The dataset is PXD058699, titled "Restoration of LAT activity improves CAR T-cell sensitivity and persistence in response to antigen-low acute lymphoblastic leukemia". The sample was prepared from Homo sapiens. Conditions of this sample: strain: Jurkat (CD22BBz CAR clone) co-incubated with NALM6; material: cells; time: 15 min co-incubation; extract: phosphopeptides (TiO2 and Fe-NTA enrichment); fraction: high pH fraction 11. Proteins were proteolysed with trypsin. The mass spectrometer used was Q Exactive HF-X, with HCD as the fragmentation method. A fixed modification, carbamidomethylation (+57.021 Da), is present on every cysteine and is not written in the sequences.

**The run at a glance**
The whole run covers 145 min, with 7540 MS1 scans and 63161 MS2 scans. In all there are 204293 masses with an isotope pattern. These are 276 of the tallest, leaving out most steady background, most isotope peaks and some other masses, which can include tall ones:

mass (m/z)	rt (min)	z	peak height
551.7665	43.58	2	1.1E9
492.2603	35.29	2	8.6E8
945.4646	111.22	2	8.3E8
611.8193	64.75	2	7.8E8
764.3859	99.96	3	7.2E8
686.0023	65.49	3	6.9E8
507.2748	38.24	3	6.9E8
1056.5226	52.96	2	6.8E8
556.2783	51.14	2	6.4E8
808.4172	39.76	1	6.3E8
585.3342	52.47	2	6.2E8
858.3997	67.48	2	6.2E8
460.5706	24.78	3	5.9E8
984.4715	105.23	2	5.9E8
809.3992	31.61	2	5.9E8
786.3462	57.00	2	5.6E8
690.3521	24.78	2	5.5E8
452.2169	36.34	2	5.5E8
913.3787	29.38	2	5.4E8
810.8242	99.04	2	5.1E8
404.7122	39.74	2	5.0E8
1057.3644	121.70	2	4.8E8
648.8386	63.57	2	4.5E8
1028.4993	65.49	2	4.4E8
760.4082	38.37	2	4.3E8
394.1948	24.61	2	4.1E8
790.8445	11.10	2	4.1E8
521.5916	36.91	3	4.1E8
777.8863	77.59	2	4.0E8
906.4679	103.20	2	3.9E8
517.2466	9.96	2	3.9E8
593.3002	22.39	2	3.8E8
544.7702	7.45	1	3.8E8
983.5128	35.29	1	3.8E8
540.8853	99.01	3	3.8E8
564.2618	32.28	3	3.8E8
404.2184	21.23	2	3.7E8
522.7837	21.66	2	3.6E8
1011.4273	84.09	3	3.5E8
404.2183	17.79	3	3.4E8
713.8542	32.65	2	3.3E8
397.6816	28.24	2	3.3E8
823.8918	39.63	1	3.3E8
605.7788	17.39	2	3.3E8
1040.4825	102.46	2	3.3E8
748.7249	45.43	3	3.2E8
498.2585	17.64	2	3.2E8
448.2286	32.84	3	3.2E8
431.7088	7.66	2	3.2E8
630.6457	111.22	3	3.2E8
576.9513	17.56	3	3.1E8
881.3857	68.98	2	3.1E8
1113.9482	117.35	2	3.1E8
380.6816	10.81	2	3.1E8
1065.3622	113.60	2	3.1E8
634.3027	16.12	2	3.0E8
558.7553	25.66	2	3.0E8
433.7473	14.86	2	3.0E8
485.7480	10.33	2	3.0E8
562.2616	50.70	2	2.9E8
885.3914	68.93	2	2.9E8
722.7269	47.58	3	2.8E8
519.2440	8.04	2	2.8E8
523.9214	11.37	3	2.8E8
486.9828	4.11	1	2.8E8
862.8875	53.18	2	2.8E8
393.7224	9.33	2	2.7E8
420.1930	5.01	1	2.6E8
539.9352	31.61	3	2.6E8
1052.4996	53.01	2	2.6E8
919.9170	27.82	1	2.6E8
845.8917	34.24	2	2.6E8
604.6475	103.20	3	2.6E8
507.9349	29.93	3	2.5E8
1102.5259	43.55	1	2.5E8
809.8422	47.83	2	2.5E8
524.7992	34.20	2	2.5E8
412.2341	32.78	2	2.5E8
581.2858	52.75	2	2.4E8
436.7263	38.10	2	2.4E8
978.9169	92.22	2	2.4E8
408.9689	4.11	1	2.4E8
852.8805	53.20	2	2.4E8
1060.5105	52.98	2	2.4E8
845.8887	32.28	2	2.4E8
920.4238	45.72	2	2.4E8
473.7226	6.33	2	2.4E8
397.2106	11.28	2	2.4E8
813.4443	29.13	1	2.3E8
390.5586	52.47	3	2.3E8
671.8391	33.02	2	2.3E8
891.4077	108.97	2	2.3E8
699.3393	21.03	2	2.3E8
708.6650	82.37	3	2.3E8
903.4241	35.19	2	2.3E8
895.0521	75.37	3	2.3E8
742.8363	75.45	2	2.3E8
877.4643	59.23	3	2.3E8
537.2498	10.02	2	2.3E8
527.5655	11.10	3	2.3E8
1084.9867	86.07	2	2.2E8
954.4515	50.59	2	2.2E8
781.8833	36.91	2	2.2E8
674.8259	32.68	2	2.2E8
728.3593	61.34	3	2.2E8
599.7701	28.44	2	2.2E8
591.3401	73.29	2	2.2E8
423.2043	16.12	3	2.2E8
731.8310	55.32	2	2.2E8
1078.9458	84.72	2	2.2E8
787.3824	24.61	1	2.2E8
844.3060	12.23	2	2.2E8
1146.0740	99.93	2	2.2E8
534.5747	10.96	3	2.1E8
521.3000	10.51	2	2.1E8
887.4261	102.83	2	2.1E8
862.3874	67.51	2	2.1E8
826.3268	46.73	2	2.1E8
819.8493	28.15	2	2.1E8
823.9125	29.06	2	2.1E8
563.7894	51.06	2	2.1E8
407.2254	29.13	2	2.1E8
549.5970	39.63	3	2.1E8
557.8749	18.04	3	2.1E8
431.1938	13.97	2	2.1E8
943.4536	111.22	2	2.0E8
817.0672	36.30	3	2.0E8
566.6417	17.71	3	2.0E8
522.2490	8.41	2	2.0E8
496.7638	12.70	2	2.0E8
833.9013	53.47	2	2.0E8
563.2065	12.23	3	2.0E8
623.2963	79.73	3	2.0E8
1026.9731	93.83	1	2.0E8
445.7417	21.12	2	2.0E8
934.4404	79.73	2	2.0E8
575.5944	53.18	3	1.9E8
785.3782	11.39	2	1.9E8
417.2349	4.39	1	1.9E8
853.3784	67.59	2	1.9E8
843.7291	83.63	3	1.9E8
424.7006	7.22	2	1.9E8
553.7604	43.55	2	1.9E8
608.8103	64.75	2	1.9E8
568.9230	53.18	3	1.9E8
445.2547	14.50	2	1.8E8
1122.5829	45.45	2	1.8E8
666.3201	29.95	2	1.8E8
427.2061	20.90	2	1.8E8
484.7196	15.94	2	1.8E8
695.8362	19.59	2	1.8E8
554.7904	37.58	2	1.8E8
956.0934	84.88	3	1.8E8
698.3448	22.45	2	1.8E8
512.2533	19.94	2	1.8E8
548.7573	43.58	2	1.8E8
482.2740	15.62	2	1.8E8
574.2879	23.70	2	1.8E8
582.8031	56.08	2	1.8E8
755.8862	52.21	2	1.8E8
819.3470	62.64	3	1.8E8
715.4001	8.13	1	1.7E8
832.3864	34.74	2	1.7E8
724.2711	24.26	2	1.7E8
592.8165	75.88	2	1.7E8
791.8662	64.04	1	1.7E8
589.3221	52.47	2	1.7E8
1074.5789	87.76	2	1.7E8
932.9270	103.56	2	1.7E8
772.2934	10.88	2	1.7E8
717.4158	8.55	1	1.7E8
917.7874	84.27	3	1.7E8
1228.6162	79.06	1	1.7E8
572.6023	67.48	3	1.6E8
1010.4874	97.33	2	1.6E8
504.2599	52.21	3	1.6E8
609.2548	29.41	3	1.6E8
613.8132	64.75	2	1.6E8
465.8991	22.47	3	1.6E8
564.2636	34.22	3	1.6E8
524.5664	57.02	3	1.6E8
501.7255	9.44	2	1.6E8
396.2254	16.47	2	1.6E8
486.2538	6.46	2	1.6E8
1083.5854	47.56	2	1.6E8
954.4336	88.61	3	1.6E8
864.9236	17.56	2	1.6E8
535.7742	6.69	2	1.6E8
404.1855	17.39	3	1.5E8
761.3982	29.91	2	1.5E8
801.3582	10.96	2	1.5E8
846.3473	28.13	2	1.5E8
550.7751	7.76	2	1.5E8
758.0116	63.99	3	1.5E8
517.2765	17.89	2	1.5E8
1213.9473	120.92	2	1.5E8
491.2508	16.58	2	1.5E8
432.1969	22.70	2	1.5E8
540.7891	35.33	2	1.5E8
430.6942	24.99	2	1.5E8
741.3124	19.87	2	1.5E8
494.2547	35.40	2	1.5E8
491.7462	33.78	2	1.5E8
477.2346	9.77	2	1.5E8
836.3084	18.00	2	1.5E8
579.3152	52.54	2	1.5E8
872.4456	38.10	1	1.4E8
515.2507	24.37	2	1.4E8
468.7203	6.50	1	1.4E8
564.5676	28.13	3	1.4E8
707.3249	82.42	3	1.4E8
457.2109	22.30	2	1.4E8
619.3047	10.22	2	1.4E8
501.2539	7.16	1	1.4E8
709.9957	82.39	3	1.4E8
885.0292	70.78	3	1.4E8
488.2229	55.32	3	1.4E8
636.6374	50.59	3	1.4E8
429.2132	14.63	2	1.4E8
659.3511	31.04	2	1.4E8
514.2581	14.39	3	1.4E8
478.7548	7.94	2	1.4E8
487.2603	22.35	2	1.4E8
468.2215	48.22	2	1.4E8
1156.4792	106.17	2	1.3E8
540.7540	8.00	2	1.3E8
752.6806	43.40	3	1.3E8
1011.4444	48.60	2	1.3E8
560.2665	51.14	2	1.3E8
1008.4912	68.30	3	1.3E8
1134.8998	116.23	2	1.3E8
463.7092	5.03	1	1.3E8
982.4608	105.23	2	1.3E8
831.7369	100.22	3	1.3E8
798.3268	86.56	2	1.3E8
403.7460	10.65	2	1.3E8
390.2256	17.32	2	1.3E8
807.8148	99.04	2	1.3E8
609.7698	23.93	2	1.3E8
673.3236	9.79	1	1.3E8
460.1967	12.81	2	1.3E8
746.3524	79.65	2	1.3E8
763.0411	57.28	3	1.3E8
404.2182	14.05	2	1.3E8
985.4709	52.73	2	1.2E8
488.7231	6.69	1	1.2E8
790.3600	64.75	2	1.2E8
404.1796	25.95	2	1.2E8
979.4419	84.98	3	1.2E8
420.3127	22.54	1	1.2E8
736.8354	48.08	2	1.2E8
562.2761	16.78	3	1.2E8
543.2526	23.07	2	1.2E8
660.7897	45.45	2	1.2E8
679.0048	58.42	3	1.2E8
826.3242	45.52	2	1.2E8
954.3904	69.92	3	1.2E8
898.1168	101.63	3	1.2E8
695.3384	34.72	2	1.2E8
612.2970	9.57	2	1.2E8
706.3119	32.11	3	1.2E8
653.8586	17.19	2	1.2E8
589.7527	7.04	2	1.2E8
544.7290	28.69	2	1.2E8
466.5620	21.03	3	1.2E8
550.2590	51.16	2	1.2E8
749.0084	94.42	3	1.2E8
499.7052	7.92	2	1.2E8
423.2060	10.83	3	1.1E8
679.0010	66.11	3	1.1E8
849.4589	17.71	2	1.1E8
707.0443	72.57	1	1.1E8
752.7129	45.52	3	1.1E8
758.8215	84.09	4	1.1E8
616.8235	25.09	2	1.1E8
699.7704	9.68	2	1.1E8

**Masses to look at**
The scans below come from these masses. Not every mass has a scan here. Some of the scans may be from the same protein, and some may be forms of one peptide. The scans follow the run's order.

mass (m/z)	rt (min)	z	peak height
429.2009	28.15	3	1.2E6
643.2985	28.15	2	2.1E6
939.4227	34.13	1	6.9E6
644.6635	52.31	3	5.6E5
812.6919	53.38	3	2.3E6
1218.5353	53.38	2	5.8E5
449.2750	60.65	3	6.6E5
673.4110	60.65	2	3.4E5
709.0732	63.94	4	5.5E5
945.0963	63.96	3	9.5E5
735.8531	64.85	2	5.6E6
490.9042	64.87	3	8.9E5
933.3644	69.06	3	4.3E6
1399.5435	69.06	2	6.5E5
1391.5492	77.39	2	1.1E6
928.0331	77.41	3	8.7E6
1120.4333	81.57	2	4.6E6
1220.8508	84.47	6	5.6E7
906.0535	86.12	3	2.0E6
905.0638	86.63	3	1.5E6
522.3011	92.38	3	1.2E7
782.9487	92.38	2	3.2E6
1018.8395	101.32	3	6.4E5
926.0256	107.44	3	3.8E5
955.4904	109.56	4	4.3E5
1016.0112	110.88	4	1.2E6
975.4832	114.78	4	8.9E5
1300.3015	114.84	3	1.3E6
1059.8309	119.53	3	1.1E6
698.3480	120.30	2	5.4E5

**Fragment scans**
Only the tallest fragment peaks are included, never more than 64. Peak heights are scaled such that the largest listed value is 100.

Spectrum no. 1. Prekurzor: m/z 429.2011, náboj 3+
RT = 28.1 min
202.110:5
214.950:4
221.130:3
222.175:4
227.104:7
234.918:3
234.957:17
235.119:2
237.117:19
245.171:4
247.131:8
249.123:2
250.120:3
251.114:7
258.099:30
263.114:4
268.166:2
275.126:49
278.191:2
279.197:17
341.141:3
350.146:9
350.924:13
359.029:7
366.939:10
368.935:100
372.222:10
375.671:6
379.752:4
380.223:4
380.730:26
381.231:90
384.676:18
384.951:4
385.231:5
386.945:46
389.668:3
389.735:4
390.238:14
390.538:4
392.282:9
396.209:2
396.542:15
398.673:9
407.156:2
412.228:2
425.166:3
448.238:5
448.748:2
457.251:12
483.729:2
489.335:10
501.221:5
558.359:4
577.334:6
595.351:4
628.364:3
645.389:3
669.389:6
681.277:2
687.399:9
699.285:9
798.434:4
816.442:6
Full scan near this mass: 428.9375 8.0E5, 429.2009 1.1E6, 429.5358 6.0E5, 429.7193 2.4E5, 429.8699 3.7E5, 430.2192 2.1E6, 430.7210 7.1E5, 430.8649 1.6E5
Suggested sequence: HHPEES(+79.97)PLGAK(+4.03) (99%)
Peaks accounted for: 222.175 y2+, 279.197 y3+, 392.282 y4+, 489.335 y5+, 245.171 y5++, 275.126 b2+, 501.221 b4+, 251.114 b4++, 558.359 y6-H3PO4+, 687.399 y7-H3PO4+, 384.676 y7-NH3++, 816.442 y8-H3PO4+, 457.251 y9-H3PO4++, 699.285 b6-H3PO4+, 350.146 b6-H3PO4++, 398.673 b7-H3PO4++, 483.729 b9-H3PO4++, 247.131 a2+, 396.542 p-H3PO4+++, 268.166 int. PLG

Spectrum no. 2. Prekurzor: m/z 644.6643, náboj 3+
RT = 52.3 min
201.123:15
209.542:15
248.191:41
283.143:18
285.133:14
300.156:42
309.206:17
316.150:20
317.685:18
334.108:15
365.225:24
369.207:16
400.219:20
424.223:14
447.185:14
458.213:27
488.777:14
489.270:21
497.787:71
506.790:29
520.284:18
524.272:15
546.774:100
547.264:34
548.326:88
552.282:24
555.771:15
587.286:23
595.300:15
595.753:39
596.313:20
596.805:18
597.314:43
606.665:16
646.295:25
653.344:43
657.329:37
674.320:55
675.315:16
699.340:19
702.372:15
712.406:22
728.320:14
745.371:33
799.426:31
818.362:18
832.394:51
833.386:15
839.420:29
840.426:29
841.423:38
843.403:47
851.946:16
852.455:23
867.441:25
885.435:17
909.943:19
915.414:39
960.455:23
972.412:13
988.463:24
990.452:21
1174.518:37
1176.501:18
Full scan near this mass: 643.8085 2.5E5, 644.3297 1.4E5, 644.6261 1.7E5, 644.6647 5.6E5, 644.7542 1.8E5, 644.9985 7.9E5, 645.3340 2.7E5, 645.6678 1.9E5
Suggested sequence: ISDVHFSVK(+4.03)PSASASS(+79.97)PK(+4.03) (60%) or ISDVHFSVK(+4.03)PSAS(+79.97)ASSPK(+4.03) (25%) or ISDVHFSVK(+4.03)PSASAS(+79.97)SPK(+4.03) (15%)
Same sequence; the site is what is uncertain.
Fragments explained for the leading candidate: 248.191 y2+, 818.362 y8+, 915.414 y9+, 458.213 y9++, 524.272 y10++, 909.943 y17++, 201.123 b2+, 316.150 b3+, 552.282 b5+, 699.340 b6+, 885.435 b8+, 867.441 b8-H2O+

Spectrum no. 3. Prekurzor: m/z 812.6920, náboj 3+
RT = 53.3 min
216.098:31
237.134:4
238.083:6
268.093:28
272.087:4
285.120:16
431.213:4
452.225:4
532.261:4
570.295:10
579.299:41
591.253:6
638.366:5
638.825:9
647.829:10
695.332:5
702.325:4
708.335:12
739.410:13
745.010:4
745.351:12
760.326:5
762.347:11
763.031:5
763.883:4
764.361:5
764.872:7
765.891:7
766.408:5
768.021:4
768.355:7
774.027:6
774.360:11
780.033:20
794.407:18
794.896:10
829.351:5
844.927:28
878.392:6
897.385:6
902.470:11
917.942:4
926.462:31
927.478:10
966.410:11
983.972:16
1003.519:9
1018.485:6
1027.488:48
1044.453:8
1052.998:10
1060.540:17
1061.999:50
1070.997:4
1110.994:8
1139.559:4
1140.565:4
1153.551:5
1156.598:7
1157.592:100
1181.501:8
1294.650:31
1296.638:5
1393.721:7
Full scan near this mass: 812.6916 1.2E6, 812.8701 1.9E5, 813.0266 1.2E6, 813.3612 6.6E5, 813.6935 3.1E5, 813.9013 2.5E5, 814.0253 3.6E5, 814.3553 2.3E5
Suggested sequence: SQS(+79.97)SDYTGHVHPGTYTNTLER(+6.02) (75%) or SQSS(+79.97)DYTGHVHPGTYTNTLER(+6.02) (25%)
Same sequence; the site is what is uncertain.
Fragments explained for the leading candidate: 739.410 y6+, 902.470 y7+, 1003.519 y8+, 1060.540 y9+, 1157.592 y10+, 579.299 y10++, 1294.650 y11+, 647.829 y11++, 1393.721 y12+, 765.891 y13++, 794.407 y14++, 844.927 y15++, 926.462 y16++, 983.972 y17++, 1027.488 y18++, 1110.994 y19++, 216.098 b2+, 1140.565 y10-NH3+, 570.295 y10-H2O++, 638.825 y11-H2O++, 917.942 y16-NH3++, 1018.485 y18-H2O++, 1061.999 y19-H3PO4++, 285.120 b3-H3PO4+, 1181.501 b11-H3PO4+, 591.253 b11-H3PO4++, 780.033 p-H3PO4+++, 237.134 int. HV, 431.213 int. GHVH

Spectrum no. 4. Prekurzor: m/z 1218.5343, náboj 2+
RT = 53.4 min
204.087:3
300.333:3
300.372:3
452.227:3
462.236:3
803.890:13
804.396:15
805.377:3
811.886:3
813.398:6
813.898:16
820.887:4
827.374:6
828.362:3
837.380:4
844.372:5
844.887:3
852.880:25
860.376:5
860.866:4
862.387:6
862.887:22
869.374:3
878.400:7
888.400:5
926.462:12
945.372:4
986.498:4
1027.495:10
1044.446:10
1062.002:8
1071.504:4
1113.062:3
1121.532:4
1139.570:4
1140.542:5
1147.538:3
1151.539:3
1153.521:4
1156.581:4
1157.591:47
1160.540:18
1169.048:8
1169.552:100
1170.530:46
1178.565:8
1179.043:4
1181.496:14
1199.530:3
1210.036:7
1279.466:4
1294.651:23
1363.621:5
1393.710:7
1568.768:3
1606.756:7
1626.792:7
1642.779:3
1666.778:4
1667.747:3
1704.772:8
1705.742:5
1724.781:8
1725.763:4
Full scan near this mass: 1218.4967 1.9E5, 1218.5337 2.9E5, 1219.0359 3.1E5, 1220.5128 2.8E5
Suggested sequence: S(+79.97)QSSDYTGHVHPGTYTNTLER(+6.02) (50%) or SQS(+79.97)SDYTGHVHPGTYTNTLER(+6.02) (30%) or SQSS(+79.97)DYTGHVHPGTYTNTLER(+6.02) (10%)
Same sequence; the site is what is uncertain.
Fragments explained for the leading candidate: 1157.591 y10+, 1294.651 y11+, 1393.710 y12+, 926.462 y16++, 1027.495 y18++, 1279.466 b11+, 986.498 y8-NH3+, 1139.570 y10-H2O+, 1140.542 y10-NH3+, 1062.002 y19-H2O++, 945.372 b9-H3PO4+, 1044.446 b10-H3PO4+, 1181.496 b11-H3PO4+, 1169.552 p-H3PO4++, 1210.036 p-NH3++

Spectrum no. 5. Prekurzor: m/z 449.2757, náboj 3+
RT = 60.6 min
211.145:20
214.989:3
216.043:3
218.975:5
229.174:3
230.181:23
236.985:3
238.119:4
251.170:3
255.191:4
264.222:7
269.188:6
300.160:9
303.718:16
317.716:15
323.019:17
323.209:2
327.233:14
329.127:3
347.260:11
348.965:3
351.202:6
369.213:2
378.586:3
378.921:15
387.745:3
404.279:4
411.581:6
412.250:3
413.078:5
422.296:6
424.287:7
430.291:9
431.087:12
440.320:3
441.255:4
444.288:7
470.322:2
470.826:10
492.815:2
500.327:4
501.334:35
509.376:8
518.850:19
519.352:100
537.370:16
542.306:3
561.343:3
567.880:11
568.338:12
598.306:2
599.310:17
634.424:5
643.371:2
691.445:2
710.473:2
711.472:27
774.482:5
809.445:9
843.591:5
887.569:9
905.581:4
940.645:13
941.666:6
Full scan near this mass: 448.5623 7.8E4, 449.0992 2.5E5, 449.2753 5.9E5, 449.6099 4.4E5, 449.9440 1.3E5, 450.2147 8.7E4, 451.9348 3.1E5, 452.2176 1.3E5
Suggested sequence: LPPPK(+4.03)PLPGT(+79.97)LK(+4.03) (99%)
Peaks accounted for: 264.222 y2+, 599.310 y5+, 300.160 y5++, 809.445 y7+, 568.338 y10++, 411.581 y11+++, 211.145 b2+, 537.370 b5+, 269.188 b5++, 634.424 b6+, 317.716 b6++, 347.260 y3-H3PO4+, 404.279 y4-H3PO4+, 501.334 y5-H3PO4+, 251.170 y5-H3PO4++, 711.472 y7-H3PO4+, 843.591 y8-H3PO4+, 422.296 y8-H3PO4++, 940.645 y9-H3PO4+, 470.826 y9-H3PO4++, 567.880 y11-H3PO4++, 492.815 b10-H3PO4++, 509.376 a5+, 230.181 int. PK(+4.03), 327.233 int. PPK(+4.03), 424.287 int. PPPK(+4.03), 440.320 int. PK(+4.03)PL

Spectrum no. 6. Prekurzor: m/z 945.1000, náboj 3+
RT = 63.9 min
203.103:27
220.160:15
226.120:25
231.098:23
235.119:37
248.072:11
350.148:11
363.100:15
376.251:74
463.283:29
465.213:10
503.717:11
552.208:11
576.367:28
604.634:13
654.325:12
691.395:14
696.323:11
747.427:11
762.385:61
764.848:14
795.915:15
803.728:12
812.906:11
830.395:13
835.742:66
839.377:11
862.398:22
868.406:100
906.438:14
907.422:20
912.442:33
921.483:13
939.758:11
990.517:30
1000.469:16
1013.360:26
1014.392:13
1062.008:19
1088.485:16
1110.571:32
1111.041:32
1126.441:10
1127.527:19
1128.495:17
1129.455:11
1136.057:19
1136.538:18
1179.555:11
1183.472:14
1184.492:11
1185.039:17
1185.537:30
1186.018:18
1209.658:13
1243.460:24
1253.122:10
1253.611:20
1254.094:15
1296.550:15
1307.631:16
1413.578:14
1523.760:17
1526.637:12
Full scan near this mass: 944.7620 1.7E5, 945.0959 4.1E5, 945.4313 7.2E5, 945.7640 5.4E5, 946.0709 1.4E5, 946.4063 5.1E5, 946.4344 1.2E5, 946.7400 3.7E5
Suggested sequence: TEPHDSDCSVDLGISK(+4.03)S(+79.97)TEDLSPQK(+4.03) (95%)
Peaks accounted for: 376.251 y3+, 463.283 y4+, 576.367 y5+, 691.395 y6+, 921.483 y8+, 1088.485 y9+, 1307.631 y11+, 654.325 y11++, 795.915 y14++, 1127.527 y20++, 1185.039 y21++, 868.406 y23+++, 231.098 b2+, 465.213 b4+, 1243.460 b11+, 1413.578 b13+, 1526.637 b14+, 1129.455 b20++, 1186.018 b21++, 990.517 y9-H3PO4+, 1209.658 y11-H3PO4+, 1136.057 y21-H3PO4++, 1253.122 y23-H3PO4++, 203.103 a2+, 912.442 p-H3PO4+++, 350.148 int. PHD, 363.100 int. SDC, 552.208 int. PHDSD, 1185.537 y21++ iso1

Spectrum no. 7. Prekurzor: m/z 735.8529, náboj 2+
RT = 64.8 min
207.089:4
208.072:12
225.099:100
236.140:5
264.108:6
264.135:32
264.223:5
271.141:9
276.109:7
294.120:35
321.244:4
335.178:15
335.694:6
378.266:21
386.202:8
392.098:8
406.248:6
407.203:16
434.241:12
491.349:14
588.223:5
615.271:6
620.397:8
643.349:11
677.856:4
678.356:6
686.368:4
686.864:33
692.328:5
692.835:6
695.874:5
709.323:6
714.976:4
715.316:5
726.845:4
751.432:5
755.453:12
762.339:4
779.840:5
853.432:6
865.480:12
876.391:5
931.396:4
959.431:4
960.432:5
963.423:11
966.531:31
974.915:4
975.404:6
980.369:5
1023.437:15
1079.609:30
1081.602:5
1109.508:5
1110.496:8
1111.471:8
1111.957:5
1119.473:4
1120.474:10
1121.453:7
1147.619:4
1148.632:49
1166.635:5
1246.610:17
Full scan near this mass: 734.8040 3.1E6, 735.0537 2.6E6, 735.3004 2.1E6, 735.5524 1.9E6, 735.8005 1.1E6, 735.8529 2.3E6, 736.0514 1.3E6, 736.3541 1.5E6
Suggested sequence: SHS(+79.97)ITNMEIGGLK(+4.03) (99%)
Peaks accounted for: 264.223 y2+, 321.244 y3+, 378.266 y4+, 491.349 y5+, 620.397 y6+, 751.432 y7+, 865.480 y8+, 966.531 y9+, 1079.609 y10+, 1246.610 y11+, 692.328 y12++, 225.099 b2+, 392.098 b3+, 980.369 b8+, 1148.632 y11-H3PO4+, 643.349 y12-H3PO4++, 207.089 b2-H2O+, 294.120 b3-H3PO4+, 407.203 b4-H3PO4+, 588.223 b5-H2O+, 1109.508 b11-H3PO4+, 686.864 p-H3PO4++, 726.845 p-H2O++, 692.835 y12++ iso1

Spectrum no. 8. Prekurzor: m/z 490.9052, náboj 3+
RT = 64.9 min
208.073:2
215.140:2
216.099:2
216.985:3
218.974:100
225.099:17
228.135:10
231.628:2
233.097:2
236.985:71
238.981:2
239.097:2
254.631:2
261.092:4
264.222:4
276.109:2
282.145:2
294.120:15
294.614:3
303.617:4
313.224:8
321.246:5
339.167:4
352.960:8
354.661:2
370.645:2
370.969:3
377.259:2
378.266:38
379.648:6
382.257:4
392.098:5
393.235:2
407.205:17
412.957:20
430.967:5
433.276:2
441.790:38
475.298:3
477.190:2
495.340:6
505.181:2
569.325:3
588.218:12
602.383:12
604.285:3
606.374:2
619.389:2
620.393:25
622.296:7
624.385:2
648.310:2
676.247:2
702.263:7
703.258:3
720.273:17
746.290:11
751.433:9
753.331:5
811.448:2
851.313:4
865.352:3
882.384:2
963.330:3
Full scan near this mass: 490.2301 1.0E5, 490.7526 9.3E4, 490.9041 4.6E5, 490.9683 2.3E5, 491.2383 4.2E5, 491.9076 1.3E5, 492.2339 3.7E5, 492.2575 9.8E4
Same neutral mass as scan 7, at another charge and at about the same time. Recurring here: scan 7's b2+, b3+, y2+, y3+, y4+, y6+ and y7+.
Suggested sequence: SHS(+79.97)ITNMEIGGLK(+4.03) (98%)
Peaks accounted for: 264.222 y2+, 321.246 y3+, 378.266 y4+, 620.393 y6+, 751.433 y7+, 225.099 b2+, 392.098 b3+, 505.181 b4+, 303.617 b5++, 720.273 b6+, 851.313 b7+, 602.383 y6-H2O+, 294.120 b3-H3PO4+, 407.205 b4-H3PO4+, 588.218 b5-H2O+, 254.631 b5-H3PO4++, 294.614 b5-H2O++, 622.296 b6-H3PO4+, 702.263 b6-H2O+, 753.331 b7-H3PO4+, 882.384 b8-H3PO4+, 963.330 b8-NH3+, 477.190 a4+, 228.135 int. IGG

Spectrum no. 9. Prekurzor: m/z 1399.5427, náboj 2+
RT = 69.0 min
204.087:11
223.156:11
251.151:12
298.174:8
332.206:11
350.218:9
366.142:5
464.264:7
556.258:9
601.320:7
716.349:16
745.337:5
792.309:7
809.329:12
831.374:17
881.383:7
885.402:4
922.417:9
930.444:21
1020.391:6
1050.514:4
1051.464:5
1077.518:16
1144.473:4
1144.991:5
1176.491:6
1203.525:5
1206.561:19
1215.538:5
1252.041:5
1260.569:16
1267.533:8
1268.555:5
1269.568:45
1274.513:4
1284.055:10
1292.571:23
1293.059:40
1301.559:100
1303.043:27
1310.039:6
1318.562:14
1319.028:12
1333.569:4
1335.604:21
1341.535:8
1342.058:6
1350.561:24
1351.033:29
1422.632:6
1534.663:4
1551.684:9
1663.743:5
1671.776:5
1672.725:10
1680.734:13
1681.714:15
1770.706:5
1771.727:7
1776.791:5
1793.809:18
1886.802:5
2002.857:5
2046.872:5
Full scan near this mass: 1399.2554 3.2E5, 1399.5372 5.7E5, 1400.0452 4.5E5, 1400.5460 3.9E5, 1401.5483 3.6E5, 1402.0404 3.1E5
Suggested sequence: HIVNHDDVFEESEELS(+79.97)S(+79.97)DEEM(+15.99)K(+4.03) (99%)
Peaks accounted for: 298.174 y2+, 556.258 y4+, 251.151 b2+, 350.218 b3+, 464.264 b4+, 601.320 b5+, 716.349 b6+, 831.374 b7+, 930.444 b8+, 1077.518 b9+, 1206.561 b10+, 1335.604 b11+, 1422.632 b12+, 1551.684 b13+, 1680.734 b14+, 1793.809 b15+, 1020.391 y8-H3PO4+, 332.206 b3-H2O+, 1318.562 b11-NH3+, 1534.663 b13-NH3+, 1776.791 b15-NH3+, 223.156 a2+, 1350.561 p-H3PO4++

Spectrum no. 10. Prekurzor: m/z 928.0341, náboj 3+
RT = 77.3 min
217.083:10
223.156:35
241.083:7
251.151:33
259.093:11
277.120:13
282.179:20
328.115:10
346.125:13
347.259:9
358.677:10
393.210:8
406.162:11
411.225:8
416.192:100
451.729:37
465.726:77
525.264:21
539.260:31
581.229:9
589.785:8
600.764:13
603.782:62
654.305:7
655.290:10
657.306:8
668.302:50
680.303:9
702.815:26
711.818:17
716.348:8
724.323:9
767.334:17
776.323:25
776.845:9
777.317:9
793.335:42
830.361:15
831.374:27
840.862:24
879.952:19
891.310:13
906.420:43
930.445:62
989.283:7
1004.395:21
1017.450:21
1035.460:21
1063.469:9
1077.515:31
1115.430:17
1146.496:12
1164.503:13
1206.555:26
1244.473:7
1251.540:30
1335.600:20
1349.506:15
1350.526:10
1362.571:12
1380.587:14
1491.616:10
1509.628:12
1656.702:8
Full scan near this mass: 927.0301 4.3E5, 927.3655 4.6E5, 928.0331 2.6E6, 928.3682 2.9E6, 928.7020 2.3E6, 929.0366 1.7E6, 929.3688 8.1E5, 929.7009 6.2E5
Compared with scan 9, the neutral mass is about 15.99 Da lighter. The peaks in common include scan 9's b2+, b6+, b7+, b8+, b9+, b10+ and b11+. Shifted by that mass: that scan's y2+ to 282.179.
Suggested sequence: HIVNHDDVFEESEELS(+79.97)S(+79.97)DEEMK(+4.03) (99%)
Peaks accounted for: 282.179 y2+, 411.225 y3+, 655.290 y5+, 989.283 y7+, 251.151 b2+, 716.348 b6+, 358.677 b6++, 831.374 b7+, 416.192 b7++, 930.445 b8+, 465.726 b8++, 1077.515 b9+, 539.260 b9++, 1206.555 b10+, 603.782 b10++, 1335.600 b11+, 668.302 b11++, 711.818 b12++, 840.862 b14++, 393.210 y3-H2O+, 891.310 y7-H3PO4+, 1004.395 y8-H3PO4+, 1349.506 y11-H3PO4+, 702.815 b12-H2O++, 767.334 b13-H2O++, 223.156 a2+, 217.083 int. ES, 241.083 int. EE-H2O, 259.093 int. EE, 277.120 int. FE, 328.115 int. EES-H2O, 346.125 int. EES, 406.162 int. FEE

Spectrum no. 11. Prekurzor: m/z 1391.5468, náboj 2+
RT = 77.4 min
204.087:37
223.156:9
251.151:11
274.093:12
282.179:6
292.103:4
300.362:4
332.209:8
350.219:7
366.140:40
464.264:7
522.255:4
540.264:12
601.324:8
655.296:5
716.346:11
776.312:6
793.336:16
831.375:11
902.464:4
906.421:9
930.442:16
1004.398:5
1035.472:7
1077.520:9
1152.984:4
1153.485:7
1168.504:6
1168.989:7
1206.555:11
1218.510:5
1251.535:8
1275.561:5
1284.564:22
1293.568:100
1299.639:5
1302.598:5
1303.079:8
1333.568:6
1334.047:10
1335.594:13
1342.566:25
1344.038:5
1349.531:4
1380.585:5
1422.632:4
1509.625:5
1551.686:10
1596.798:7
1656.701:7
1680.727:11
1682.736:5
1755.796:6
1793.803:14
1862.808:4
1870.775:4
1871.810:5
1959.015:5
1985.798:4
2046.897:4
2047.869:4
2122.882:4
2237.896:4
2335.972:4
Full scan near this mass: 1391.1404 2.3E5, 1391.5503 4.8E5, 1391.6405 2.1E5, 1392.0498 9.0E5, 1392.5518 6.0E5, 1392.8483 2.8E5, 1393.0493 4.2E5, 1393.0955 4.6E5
Same neutral mass as scan 10, at another charge and at about the same time. Shared peaks include scan 10's b6+, b7+, b8+, b9+, b10+, b11+, y2+ and y5+.
Suggested sequence: HIVNHDDVFEESEELS(+79.97)S(+79.97)DEEMK(+4.03) (99%)
Peaks accounted for: 282.179 y2+, 540.264 y4+, 655.296 y5+, 251.151 b2+, 350.219 b3+, 464.264 b4+, 601.324 b5+, 716.346 b6+, 831.375 b7+, 930.442 b8+, 1077.520 b9+, 1206.555 b10+, 1335.594 b11+, 1422.632 b12+, 1551.686 b13+, 1680.727 b14+, 1793.803 b15+, 522.255 y4-H2O+, 1004.398 y8-H3PO4+, 1349.531 y11-H3PO4+, 332.209 b3-H2O+, 1862.808 b16-H3PO4+, 223.156 a2+, 1342.566 p-H3PO4++

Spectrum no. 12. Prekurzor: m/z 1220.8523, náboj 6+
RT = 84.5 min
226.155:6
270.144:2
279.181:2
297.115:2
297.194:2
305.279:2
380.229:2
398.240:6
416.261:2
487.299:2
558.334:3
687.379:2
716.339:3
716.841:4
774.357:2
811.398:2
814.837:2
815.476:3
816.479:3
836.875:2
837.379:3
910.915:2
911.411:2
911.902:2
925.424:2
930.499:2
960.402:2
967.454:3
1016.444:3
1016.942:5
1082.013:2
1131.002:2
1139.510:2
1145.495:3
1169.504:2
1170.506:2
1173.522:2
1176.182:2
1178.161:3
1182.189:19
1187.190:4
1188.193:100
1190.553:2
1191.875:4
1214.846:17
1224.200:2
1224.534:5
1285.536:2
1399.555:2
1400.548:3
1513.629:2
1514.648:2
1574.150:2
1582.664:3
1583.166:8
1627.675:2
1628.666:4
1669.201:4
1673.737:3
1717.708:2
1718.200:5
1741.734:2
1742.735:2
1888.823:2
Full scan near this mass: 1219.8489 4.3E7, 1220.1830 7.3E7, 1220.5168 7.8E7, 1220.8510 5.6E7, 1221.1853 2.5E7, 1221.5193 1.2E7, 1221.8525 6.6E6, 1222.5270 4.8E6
Suggested sequence: no peptide assigned

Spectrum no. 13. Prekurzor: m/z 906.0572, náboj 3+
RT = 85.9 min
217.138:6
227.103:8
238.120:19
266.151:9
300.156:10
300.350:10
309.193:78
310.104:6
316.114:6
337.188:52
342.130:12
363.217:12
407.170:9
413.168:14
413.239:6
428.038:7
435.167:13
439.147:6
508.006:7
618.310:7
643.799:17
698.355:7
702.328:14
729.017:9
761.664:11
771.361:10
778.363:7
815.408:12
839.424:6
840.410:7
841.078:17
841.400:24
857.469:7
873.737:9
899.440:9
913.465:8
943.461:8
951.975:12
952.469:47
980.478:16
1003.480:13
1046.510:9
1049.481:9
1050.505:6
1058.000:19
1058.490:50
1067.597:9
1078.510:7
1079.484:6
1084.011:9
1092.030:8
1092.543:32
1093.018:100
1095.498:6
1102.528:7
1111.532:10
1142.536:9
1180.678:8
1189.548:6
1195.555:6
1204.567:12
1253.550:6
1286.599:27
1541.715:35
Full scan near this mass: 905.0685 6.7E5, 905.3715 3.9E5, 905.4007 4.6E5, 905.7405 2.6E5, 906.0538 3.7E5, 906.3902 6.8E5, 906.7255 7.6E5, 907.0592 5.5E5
Suggested sequence: IGEEDS(+79.97)T(+79.97)DDEDGLLEEHK(+4.03)EFLK(+4.03) (55%)
Peaks accounted for: 1067.597 y8+, 1180.678 y9+, 1003.480 y16++, 300.156 b3+, 1095.498 y18-H3PO4++

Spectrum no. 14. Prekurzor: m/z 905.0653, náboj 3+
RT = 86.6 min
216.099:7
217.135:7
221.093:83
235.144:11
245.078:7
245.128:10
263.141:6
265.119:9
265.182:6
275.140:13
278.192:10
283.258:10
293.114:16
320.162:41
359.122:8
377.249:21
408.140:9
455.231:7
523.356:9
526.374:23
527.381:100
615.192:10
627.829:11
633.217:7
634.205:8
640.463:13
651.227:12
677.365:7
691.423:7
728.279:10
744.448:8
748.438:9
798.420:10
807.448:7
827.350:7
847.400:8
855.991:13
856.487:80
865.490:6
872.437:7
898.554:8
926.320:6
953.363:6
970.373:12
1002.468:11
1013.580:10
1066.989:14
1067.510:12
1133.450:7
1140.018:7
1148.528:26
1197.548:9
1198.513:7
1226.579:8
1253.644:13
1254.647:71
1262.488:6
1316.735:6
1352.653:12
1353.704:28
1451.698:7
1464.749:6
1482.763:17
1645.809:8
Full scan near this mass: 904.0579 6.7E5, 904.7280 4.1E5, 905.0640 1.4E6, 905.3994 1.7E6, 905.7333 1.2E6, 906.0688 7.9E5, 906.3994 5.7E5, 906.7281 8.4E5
Suggested sequence: DEETNEDSGRDLKPHEDQQDIN(+0.98)K (25%) or DEETNEDSGRDLKPHEDQQ(+0.98)DINK (5%) or DEETNEDSGRDLKPHEDQ(+0.98)QDINK (5%)
Fragments explained for the leading candidate: 1352.653 y11+, 245.078 b2+, 1133.450 b10+

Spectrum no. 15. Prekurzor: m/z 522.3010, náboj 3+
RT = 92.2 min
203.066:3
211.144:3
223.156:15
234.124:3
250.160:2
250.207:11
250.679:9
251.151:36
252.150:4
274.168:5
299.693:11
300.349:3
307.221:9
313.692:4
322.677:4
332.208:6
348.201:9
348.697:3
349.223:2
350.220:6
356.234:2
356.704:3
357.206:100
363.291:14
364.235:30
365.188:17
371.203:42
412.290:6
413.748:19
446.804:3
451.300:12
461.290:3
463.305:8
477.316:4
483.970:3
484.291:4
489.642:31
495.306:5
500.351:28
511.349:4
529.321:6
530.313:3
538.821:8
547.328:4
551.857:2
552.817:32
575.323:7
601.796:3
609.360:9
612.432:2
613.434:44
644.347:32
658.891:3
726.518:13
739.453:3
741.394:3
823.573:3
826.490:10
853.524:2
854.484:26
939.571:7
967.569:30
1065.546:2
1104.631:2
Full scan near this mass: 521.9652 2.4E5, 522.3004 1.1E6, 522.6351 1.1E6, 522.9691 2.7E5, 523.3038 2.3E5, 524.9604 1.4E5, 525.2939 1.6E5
Suggested sequence: DSR(+6.02)PLS(+79.97)PILHIVK(+4.03) (99%)
Peaks accounted for: 250.207 y2+, 363.291 y3+, 500.351 y4+, 250.679 y4++, 613.434 y5+, 307.221 y5++, 726.518 y6+, 823.573 y7+, 412.290 y7++, 203.066 b2+, 365.188 b3+, 575.323 b5+, 1065.546 b9+, 446.804 y8-H3PO4++, 644.347 b6-H3PO4+, 322.677 b6-H3PO4++, 741.394 b7-H3PO4+, 371.203 b7-H3PO4++, 854.484 b8-H3PO4+, 967.569 b9-H3PO4+, 484.291 b9-H3PO4++, 1104.631 b10-H3PO4+, 552.817 b10-H3PO4++, 609.360 b11-H3PO4++, 658.891 b12-H3PO4++, 547.328 a5+, 489.642 p-H3PO4+++, 211.144 int. PL, 223.156 int. LH-CO, 250.160 int. SR(+6.02), 251.151 int. LH, 350.220 int. HIV, 364.235 int. ILH, 461.290 int. PILH, 463.305 int. LHIV, 477.316 int. ILHI

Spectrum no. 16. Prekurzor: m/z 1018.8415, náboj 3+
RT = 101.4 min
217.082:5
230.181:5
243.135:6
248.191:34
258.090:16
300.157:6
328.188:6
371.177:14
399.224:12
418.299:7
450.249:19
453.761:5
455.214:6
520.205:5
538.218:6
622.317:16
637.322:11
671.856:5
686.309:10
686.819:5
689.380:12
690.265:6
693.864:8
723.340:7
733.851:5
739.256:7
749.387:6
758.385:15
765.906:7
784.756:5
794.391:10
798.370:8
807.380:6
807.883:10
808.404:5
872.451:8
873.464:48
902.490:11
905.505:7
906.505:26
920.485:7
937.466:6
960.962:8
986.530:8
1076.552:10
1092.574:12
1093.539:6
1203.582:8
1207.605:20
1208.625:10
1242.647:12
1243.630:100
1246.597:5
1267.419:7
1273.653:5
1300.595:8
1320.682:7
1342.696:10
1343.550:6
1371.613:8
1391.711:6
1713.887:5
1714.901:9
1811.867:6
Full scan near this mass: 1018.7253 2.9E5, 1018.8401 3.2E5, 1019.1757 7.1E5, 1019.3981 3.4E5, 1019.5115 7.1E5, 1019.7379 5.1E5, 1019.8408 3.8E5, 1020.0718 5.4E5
Suggested sequence: SEYGTPTK(+4.03)S(+79.97)PPAALEVVPCIPSPAAPSDK(+4.03) (75%) or SEYGTPT(+79.97)K(+4.03)SPPAALEVVPCIPSPAAPSDK(+4.03) (5%) or SEYGT(+79.97)PTK(+4.03)SPPAALEVVPCIPSPAAPSDK(+4.03) (5%)
Same sequence; the site is what is uncertain.
Fragments explained for the leading candidate: 450.249 y4+, 689.380 y7+, 873.464 y9+, 1243.630 y12+, 622.317 y12++, 1342.696 y13+, 671.856 y13++, 217.082 b2+, 538.218 b5+, 1300.595 b12+, 1371.613 b13+, 686.309 b13++, 807.380 b15++, 1811.867 b17+, 520.205 b5-H2O+, 937.466 b9-H3PO4+, 1273.653 b13-H3PO4+, 637.322 b13-H3PO4++, 693.864 b14-H3PO4++, 733.851 b14-H2O++, 798.370 b15-H2O++, 1713.887 b17-H3PO4+, 243.135 int. LE, 258.090 int. PC, 300.157 int. TPT, 328.188 int. EVV, 371.177 int. PCI, 807.883 b15++ iso1, 1714.901 b17-H3PO4+ iso1

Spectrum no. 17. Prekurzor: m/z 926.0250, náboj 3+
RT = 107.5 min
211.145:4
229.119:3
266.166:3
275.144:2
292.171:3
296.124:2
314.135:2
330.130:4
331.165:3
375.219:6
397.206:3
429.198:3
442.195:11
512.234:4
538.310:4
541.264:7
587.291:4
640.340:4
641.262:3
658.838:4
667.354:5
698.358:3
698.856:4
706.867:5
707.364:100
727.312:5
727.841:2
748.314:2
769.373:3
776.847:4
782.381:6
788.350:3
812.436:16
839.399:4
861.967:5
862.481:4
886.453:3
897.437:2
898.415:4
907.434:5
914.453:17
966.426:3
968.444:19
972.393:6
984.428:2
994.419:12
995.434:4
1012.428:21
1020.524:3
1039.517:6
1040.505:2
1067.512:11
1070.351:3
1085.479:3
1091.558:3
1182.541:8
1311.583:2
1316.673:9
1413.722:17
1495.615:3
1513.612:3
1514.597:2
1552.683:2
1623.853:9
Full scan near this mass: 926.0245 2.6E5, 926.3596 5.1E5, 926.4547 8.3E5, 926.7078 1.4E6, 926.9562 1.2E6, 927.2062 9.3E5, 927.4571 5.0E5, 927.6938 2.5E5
Suggested sequence: R(+6.02)EFVEDGEVDES(+79.97)DIS(+79.97)DFEDMDK(+4.03) (99%)
Peaks accounted for: 266.166 y2+, 397.206 y3+, 512.234 y4+, 788.350 y6+, 292.171 b2+, 538.310 b4+, 667.354 b5+, 782.381 b6+, 839.399 b7+, 968.444 b8+, 1067.512 b9+, 1182.541 b10+, 1311.583 b11+, 972.393 y8-H3PO4+, 1085.479 y9-H3PO4+, 275.144 b2-NH3+, 748.314 b13-H3PO4++, 1039.517 a9+

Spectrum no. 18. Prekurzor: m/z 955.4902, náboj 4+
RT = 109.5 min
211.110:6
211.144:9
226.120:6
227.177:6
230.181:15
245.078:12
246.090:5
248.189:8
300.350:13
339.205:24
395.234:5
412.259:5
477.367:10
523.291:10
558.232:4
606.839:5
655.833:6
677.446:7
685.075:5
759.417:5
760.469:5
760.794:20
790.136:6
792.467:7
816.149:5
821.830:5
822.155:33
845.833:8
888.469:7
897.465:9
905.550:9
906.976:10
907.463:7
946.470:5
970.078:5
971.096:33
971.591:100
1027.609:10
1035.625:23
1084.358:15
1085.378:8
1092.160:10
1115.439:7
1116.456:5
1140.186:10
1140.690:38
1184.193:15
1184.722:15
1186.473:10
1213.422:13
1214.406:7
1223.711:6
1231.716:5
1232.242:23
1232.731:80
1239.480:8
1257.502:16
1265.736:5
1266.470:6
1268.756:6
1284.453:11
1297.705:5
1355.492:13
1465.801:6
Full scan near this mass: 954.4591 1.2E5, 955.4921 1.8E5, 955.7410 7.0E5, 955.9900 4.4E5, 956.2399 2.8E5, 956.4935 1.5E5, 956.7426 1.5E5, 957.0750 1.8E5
Suggested sequence: LLEDS(+79.97)DSEDEAAPSPLQPALR(+6.02)PNPTAILDEAPK(+4.03)PK(+4.03) (45%) or LLEDSDS(+79.97)EDEAAPSPLQPALR(+6.02)PNPTAILDEAPK(+4.03)PK(+4.03) (40%)
Same sequence; the site is what is uncertain.
Fragments explained for the leading candidate: 248.189 y2+, 477.367 y4+, 677.446 y6+, 792.467 y7+, 905.550 y8+, 971.591 y18++, 1035.625 y19++, 1092.160 y20++, 1140.690 y21++, 760.794 y21+++, 1184.193 y22++, 1232.731 y23++, 822.155 y23+++, 845.833 y24+++, 227.177 b2+, 1084.358 b9+, 1213.422 b10+, 1284.453 b11+, 1355.492 b12+, 230.181 y2-H2O+, 1223.711 y23-H2O++, 1115.439 b10-H3PO4+, 1186.473 b11-H3PO4+, 1257.502 b12-H3PO4+, 211.144 int. PL, 226.120 int. QP, 245.078 int. ED, 339.205 int. PLQ, 523.291 int. PSPLQ

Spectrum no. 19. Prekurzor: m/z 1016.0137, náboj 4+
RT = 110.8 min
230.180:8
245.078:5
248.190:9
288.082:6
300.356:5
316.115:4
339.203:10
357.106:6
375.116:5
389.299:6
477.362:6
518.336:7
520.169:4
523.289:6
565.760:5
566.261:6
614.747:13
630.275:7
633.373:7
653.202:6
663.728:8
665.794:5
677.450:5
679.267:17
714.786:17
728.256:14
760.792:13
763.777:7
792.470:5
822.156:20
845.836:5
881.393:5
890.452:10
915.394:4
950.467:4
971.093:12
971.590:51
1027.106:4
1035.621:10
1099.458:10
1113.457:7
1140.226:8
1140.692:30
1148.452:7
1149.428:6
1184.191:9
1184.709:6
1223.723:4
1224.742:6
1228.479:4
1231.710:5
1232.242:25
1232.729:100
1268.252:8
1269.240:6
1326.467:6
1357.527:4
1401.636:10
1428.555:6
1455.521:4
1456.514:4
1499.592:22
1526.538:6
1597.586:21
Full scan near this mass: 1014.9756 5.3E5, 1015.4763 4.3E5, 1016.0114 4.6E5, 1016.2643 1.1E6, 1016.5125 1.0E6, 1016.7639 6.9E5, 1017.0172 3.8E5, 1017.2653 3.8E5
Suggested sequence: R(+6.02)LLEDS(+79.97)DS(+79.97)EDEAAPSPLQPALR(+6.02)PNPTAILDEAPK(+4.03)PK(+4.03) (90%)
Peaks accounted for: 248.190 y2+, 477.362 y4+, 677.450 y6+, 792.470 y7+, 971.590 y18++, 1035.621 y19++, 1140.692 y21++, 760.792 y21+++, 1184.191 y22++, 1232.729 y23++, 822.156 y23+++, 1268.252 y24++, 845.836 y24+++, 389.299 b3+, 518.336 b4+, 633.373 b5+, 915.394 b7+, 1326.467 b10+, 663.728 b10++, 1455.521 b11+, 728.256 b11++, 1526.538 b12+, 763.777 b12++, 1597.586 b13+, 230.180 y2-H2O+, 1027.106 y19-NH3++, 1223.723 y23-H2O++, 1113.457 b9-H3PO4+, 1228.479 b10-H3PO4+, 614.747 b10-H3PO4++, 1357.527 b11-H3PO4+, 679.267 b11-H3PO4++, 1428.555 b12-H3PO4+, 714.786 b12-H3PO4++, 1499.592 b13-H3PO4+, 245.078 int. ED, 316.115 int. DEA, 339.203 int. PLQ, 523.289 int. PSPLQ, 1456.514 b11+ iso1

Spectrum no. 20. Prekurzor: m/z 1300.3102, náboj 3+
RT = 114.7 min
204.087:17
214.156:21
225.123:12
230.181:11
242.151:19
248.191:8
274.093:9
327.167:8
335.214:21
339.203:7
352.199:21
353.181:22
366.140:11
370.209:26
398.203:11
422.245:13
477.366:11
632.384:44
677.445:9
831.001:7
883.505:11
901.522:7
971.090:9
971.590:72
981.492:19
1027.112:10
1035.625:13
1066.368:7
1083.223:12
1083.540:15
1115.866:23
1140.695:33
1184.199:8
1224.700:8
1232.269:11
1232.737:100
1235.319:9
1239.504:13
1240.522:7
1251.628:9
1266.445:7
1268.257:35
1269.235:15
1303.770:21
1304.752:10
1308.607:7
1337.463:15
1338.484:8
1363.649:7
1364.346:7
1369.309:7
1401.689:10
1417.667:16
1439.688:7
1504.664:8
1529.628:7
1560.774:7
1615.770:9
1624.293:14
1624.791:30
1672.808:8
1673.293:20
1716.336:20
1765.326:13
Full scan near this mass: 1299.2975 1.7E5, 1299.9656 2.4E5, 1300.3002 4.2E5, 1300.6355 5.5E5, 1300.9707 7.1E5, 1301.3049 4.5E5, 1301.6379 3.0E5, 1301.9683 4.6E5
Relative to scan 19, this peptide measures about 162.12 Da lighter. Recurring here: that scan's y4+, y6+, y18++, y19++, y21++, y22++, y23++ and y24++.
Suggested sequence: LLEDS(+79.97)DS(+79.97)EDEAAPSPLQPALR(+6.02)PNPTAILDEAPK(+4.03)PK(+4.03) (90%)
Peaks accounted for: 248.191 y2+, 477.366 y4+, 677.445 y6+, 831.001 y15++, 971.590 y18++, 1035.625 y19++, 1140.695 y21++, 1184.199 y22++, 1232.737 y23++, 1268.257 y24++, 1303.770 y25++, 230.181 y2-H2O+, 1027.112 y19-NH3++, 1066.368 b9-H3PO4+, 1266.445 b11-H3PO4+, 1337.463 b12-H3PO4+, 327.167 int. AAPS, 339.203 int. PLQ, 353.181 int. APSP

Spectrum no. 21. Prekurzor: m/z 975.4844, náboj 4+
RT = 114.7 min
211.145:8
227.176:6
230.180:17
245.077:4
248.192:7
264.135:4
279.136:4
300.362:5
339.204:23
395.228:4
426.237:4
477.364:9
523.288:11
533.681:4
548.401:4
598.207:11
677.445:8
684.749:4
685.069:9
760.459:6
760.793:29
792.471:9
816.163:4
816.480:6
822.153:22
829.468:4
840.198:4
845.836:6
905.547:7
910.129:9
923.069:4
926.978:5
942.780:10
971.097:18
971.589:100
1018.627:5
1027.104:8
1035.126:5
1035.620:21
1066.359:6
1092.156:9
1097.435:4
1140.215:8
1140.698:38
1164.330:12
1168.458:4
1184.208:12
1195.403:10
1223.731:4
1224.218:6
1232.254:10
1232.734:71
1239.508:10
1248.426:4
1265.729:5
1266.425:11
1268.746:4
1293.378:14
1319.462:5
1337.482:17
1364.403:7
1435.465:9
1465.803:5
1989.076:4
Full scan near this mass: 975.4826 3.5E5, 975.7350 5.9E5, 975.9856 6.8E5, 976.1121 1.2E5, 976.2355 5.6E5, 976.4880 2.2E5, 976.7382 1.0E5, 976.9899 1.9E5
The same neutral mass as scan 20, at another charge and at about the same time. Recurring here: scan 20's y2+, y4+, y6+, y18++, y19++, y21++, y22++ and y23++.
Suggested sequence: LLEDS(+79.97)DS(+79.97)EDEAAPSPLQPALR(+6.02)PNPTAILDEAPK(+4.03)PK(+4.03) (99%)
Peaks accounted for: 248.192 y2+, 477.364 y4+, 548.401 y5+, 677.445 y6+, 792.471 y7+, 905.547 y8+, 1018.627 y9+, 923.069 y17++, 971.589 y18++, 1035.620 y19++, 1092.156 y20++, 1140.698 y21++, 760.793 y21+++, 1184.208 y22++, 1232.734 y23++, 822.153 y23+++, 845.836 y24+++, 227.176 b2+, 1164.330 b9+, 1293.378 b10+, 1364.403 b11+, 1435.465 b12+, 230.180 y2-H2O+, 1027.104 y19-NH3++, 1223.731 y23-H2O++, 1224.218 y23-NH3++, 1066.359 b9-H3PO4+, 1195.403 b10-H3PO4+, 1266.425 b11-H3PO4+, 1337.482 b12-H3PO4+, 211.145 int. PL, 245.077 int. ED, 339.204 int. PLQ, 395.228 int. PSPL, 426.237 int. SPLQ, 523.288 int. PSPLQ

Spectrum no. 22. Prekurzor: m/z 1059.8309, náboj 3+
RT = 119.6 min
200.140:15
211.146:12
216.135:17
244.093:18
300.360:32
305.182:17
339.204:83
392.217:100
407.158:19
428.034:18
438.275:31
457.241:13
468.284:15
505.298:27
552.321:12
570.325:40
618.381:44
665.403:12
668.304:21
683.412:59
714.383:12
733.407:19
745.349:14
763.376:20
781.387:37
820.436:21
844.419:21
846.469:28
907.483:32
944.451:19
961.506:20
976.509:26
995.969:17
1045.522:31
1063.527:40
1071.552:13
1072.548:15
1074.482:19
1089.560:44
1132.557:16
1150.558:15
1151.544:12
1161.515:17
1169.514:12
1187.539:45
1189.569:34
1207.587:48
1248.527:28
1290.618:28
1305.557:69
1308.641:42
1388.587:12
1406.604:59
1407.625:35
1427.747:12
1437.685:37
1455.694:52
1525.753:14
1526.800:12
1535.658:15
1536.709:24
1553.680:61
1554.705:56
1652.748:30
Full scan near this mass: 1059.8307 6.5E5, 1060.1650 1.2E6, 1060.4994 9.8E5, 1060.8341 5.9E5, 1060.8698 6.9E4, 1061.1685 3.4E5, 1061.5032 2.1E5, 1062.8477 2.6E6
Suggested sequence: SKS(+79.97)ATLLYDQPLQVFTGSSS(+79.97)SSDLISGTK (55%) or SKSAT(+79.97)LLYDQPLQVFTGSSS(+79.97)SSDLISGTK (25%) or SKS(+79.97)ATLLYDQPLQVFTGSSSS(+79.97)SDLISGTK (10%)
Same sequence; the site is what is uncertain.
Fragments explained for the leading candidate: 305.182 y3+, 392.217 y4+, 505.298 y5+, 618.381 y6+, 733.407 y7+, 820.436 y8+, 907.483 y9+, 1074.482 y10+, 1161.515 y11+, 1248.527 y12+, 1305.557 y13+, 1406.604 y14+, 1553.680 y15+, 1652.748 y16+, 995.969 y19++, 216.135 b2+, 668.304 b6+, 781.387 b7+, 944.451 b8+, 1187.539 b10+, 1525.753 b13+, 763.376 b13++, 976.509 y10-H3PO4+, 1063.527 y11-H3PO4+, 1150.558 y12-H3PO4+, 1207.587 y13-H3PO4+, 1308.641 y14-H3PO4+, 1388.587 y14-H2O+, 1455.694 y15-H3PO4+, 1535.658 y15-H2O+, 1536.709 y28-H2O++, 457.241 b5-H3PO4+, 570.325 b6-H3PO4+, 683.412 b7-H3PO4+, 846.469 b8-H3PO4+, 961.506 b9-H3PO4+, 1089.560 b10-H3PO4+, 1169.514 b10-H2O+, 1427.747 b13-H3PO4+, 714.383 b13-H3PO4++, 1526.800 b14-H3PO4+, 211.146 int. PL, 244.093 int. DQ, 339.204 int. QPL, 407.158 int. YDQ, 438.275 int. PLQV

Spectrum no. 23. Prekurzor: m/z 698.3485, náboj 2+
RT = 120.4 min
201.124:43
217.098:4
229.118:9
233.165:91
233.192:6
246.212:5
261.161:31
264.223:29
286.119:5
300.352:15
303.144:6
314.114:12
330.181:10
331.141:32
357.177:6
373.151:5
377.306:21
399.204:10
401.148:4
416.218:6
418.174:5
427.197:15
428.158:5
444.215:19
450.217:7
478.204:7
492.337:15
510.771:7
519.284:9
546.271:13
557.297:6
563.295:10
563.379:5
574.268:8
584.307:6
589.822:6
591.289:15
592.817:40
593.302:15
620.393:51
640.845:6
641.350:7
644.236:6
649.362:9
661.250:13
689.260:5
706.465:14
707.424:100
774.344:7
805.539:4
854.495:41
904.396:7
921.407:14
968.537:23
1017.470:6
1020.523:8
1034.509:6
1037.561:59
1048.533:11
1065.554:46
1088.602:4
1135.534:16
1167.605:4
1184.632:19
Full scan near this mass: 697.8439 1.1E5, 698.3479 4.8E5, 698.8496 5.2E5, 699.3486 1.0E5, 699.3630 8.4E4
Suggested sequence: LFS(+79.97)NFSGADLLK(+4.03) (99%)
Peaks accounted for: 264.223 y2+, 377.306 y3+, 492.337 y4+, 620.393 y6+, 707.424 y7+, 854.495 y8+, 968.537 y9+, 1135.534 y10+, 261.161 b2+, 428.158 b3+, 246.212 y2-H2O+, 1037.561 y10-H3PO4+, 519.284 y10-H3PO4++, 1184.632 y11-H3PO4+, 592.817 y11-H3PO4++, 330.181 b3-H3PO4+, 591.289 b5-H3PO4+, 921.407 b9-H3PO4+, 233.165 a2+, 649.362 p-H3PO4++, 201.124 int. DL-CO, 229.118 int. DL, 357.177 int. GADL

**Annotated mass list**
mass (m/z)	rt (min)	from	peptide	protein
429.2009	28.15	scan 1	HHPEES(+79.97)PLGAK(+4.03)	SLF2
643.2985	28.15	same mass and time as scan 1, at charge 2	HHPEES(+79.97)PLGAK(+4.03)	SLF2
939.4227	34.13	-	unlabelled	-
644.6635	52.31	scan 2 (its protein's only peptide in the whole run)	ISDVHFSVK(+4.03)PSASASS(+79.97)PK(+4.03) (site uncertain)	CBX6 (rests on one peptide)
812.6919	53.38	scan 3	SQS(+79.97)SDYTGHVHPGTYTNTLER(+6.02) (site uncertain)	SLF2
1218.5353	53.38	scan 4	S(+79.97)QSSDYTGHVHPGTYTNTLER(+6.02) (site uncertain)	SLF2
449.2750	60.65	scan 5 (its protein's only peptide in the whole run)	LPPPK(+4.03)PLPGT(+79.97)LK(+4.03)	ADAM10 (rests on one peptide)
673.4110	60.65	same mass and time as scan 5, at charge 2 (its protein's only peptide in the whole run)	LPPPK(+4.03)PLPGT(+79.97)LK(+4.03)	ADAM10 (rests on one peptide)
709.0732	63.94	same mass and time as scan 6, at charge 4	TEPHDSDCSVDLGISK(+4.03)S(+79.97)TEDLSPQK(+4.03)	ERBIN
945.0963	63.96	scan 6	TEPHDSDCSVDLGISK(+4.03)S(+79.97)TEDLSPQK(+4.03)	ERBIN
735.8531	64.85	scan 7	SHS(+79.97)ITNMEIGGLK(+4.03)	ERBIN
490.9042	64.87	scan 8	SHS(+79.97)ITNMEIGGLK(+4.03)	ERBIN
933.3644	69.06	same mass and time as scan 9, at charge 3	HIVNHDDVFEESEELS(+79.97)S(+79.97)DEEM(+15.99)K(+4.03)	ERBIN
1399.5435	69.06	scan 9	HIVNHDDVFEESEELS(+79.97)S(+79.97)DEEM(+15.99)K(+4.03)	ERBIN
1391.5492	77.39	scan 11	HIVNHDDVFEESEELS(+79.97)S(+79.97)DEEMK(+4.03)	ERBIN
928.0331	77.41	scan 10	HIVNHDDVFEESEELS(+79.97)S(+79.97)DEEMK(+4.03)	ERBIN
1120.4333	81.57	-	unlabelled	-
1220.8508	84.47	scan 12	unlabelled	-
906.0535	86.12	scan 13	IGEEDS(+79.97)T(+79.97)DDEDGLLEEHK(+4.03)EFLK(+4.03) (uncertain)	SLF2, if the peptide is right
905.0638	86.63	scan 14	DEETNEDSGRDLKPHEDQQDIN(+0.98)K (only a guess)	ERBIN, if the peptide is right
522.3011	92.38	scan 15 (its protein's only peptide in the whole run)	DSR(+6.02)PLS(+79.97)PILHIVK(+4.03)	SEC24B (rests on one peptide)
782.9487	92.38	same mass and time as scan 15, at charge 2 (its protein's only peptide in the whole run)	DSR(+6.02)PLS(+79.97)PILHIVK(+4.03)	SEC24B (rests on one peptide)
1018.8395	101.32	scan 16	SEYGTPTK(+4.03)S(+79.97)PPAALEVVPCIPSPAAPSDK(+4.03) (site uncertain)	SLF2
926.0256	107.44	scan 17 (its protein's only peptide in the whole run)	R(+6.02)EFVEDGEVDES(+79.97)DIS(+79.97)DFEDMDK(+4.03)	MAK16 (rests on one peptide)
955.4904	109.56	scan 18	LLEDS(+79.97)DSEDEAAPSPLQPALR(+6.02)PNPTAILDEAPK(+4.03)PK(+4.03) (site uncertain)	YJU2
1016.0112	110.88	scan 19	R(+6.02)LLEDS(+79.97)DS(+79.97)EDEAAPSPLQPALR(+6.02)PNPTAILDEAPK(+4.03)PK(+4.03)	YJU2
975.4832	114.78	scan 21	LLEDS(+79.97)DS(+79.97)EDEAAPSPLQPALR(+6.02)PNPTAILDEAPK(+4.03)PK(+4.03)	YJU2
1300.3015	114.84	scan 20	LLEDS(+79.97)DS(+79.97)EDEAAPSPLQPALR(+6.02)PNPTAILDEAPK(+4.03)PK(+4.03)	YJU2
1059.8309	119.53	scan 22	SKS(+79.97)ATLLYDQPLQVFTGSSS(+79.97)SSDLISGTK (site uncertain)	ERBIN
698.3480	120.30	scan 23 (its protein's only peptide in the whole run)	LFS(+79.97)NFSGADLLK(+4.03)	UBP1 (rests on one peptide)

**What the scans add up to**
- Scans 1, 3, 4 and 16: 3 peptides of SMC5-SMC6 complex localization factor protein 2 (SLF2, Q8IX21). These scans cover residues 225-235, 547-575 and 651-671 of its 1173 residues. Scan 13 may belong here too.
- Scans 6, 7, 8, 9, 10, 11 and 22: 4 peptides of Erbin (ERBIN, Q96RT1). These scans cover residues 587-608, 836-860, 870-882 and 913-941 of its 1412 residues. Scan 14 may belong here too.
- Scans 18, 19, 20 and 21: 2 peptides of Splicing factor YJU2 (YJU2, Q9BW85). These scans cover residues 206-241 of its 323 residues.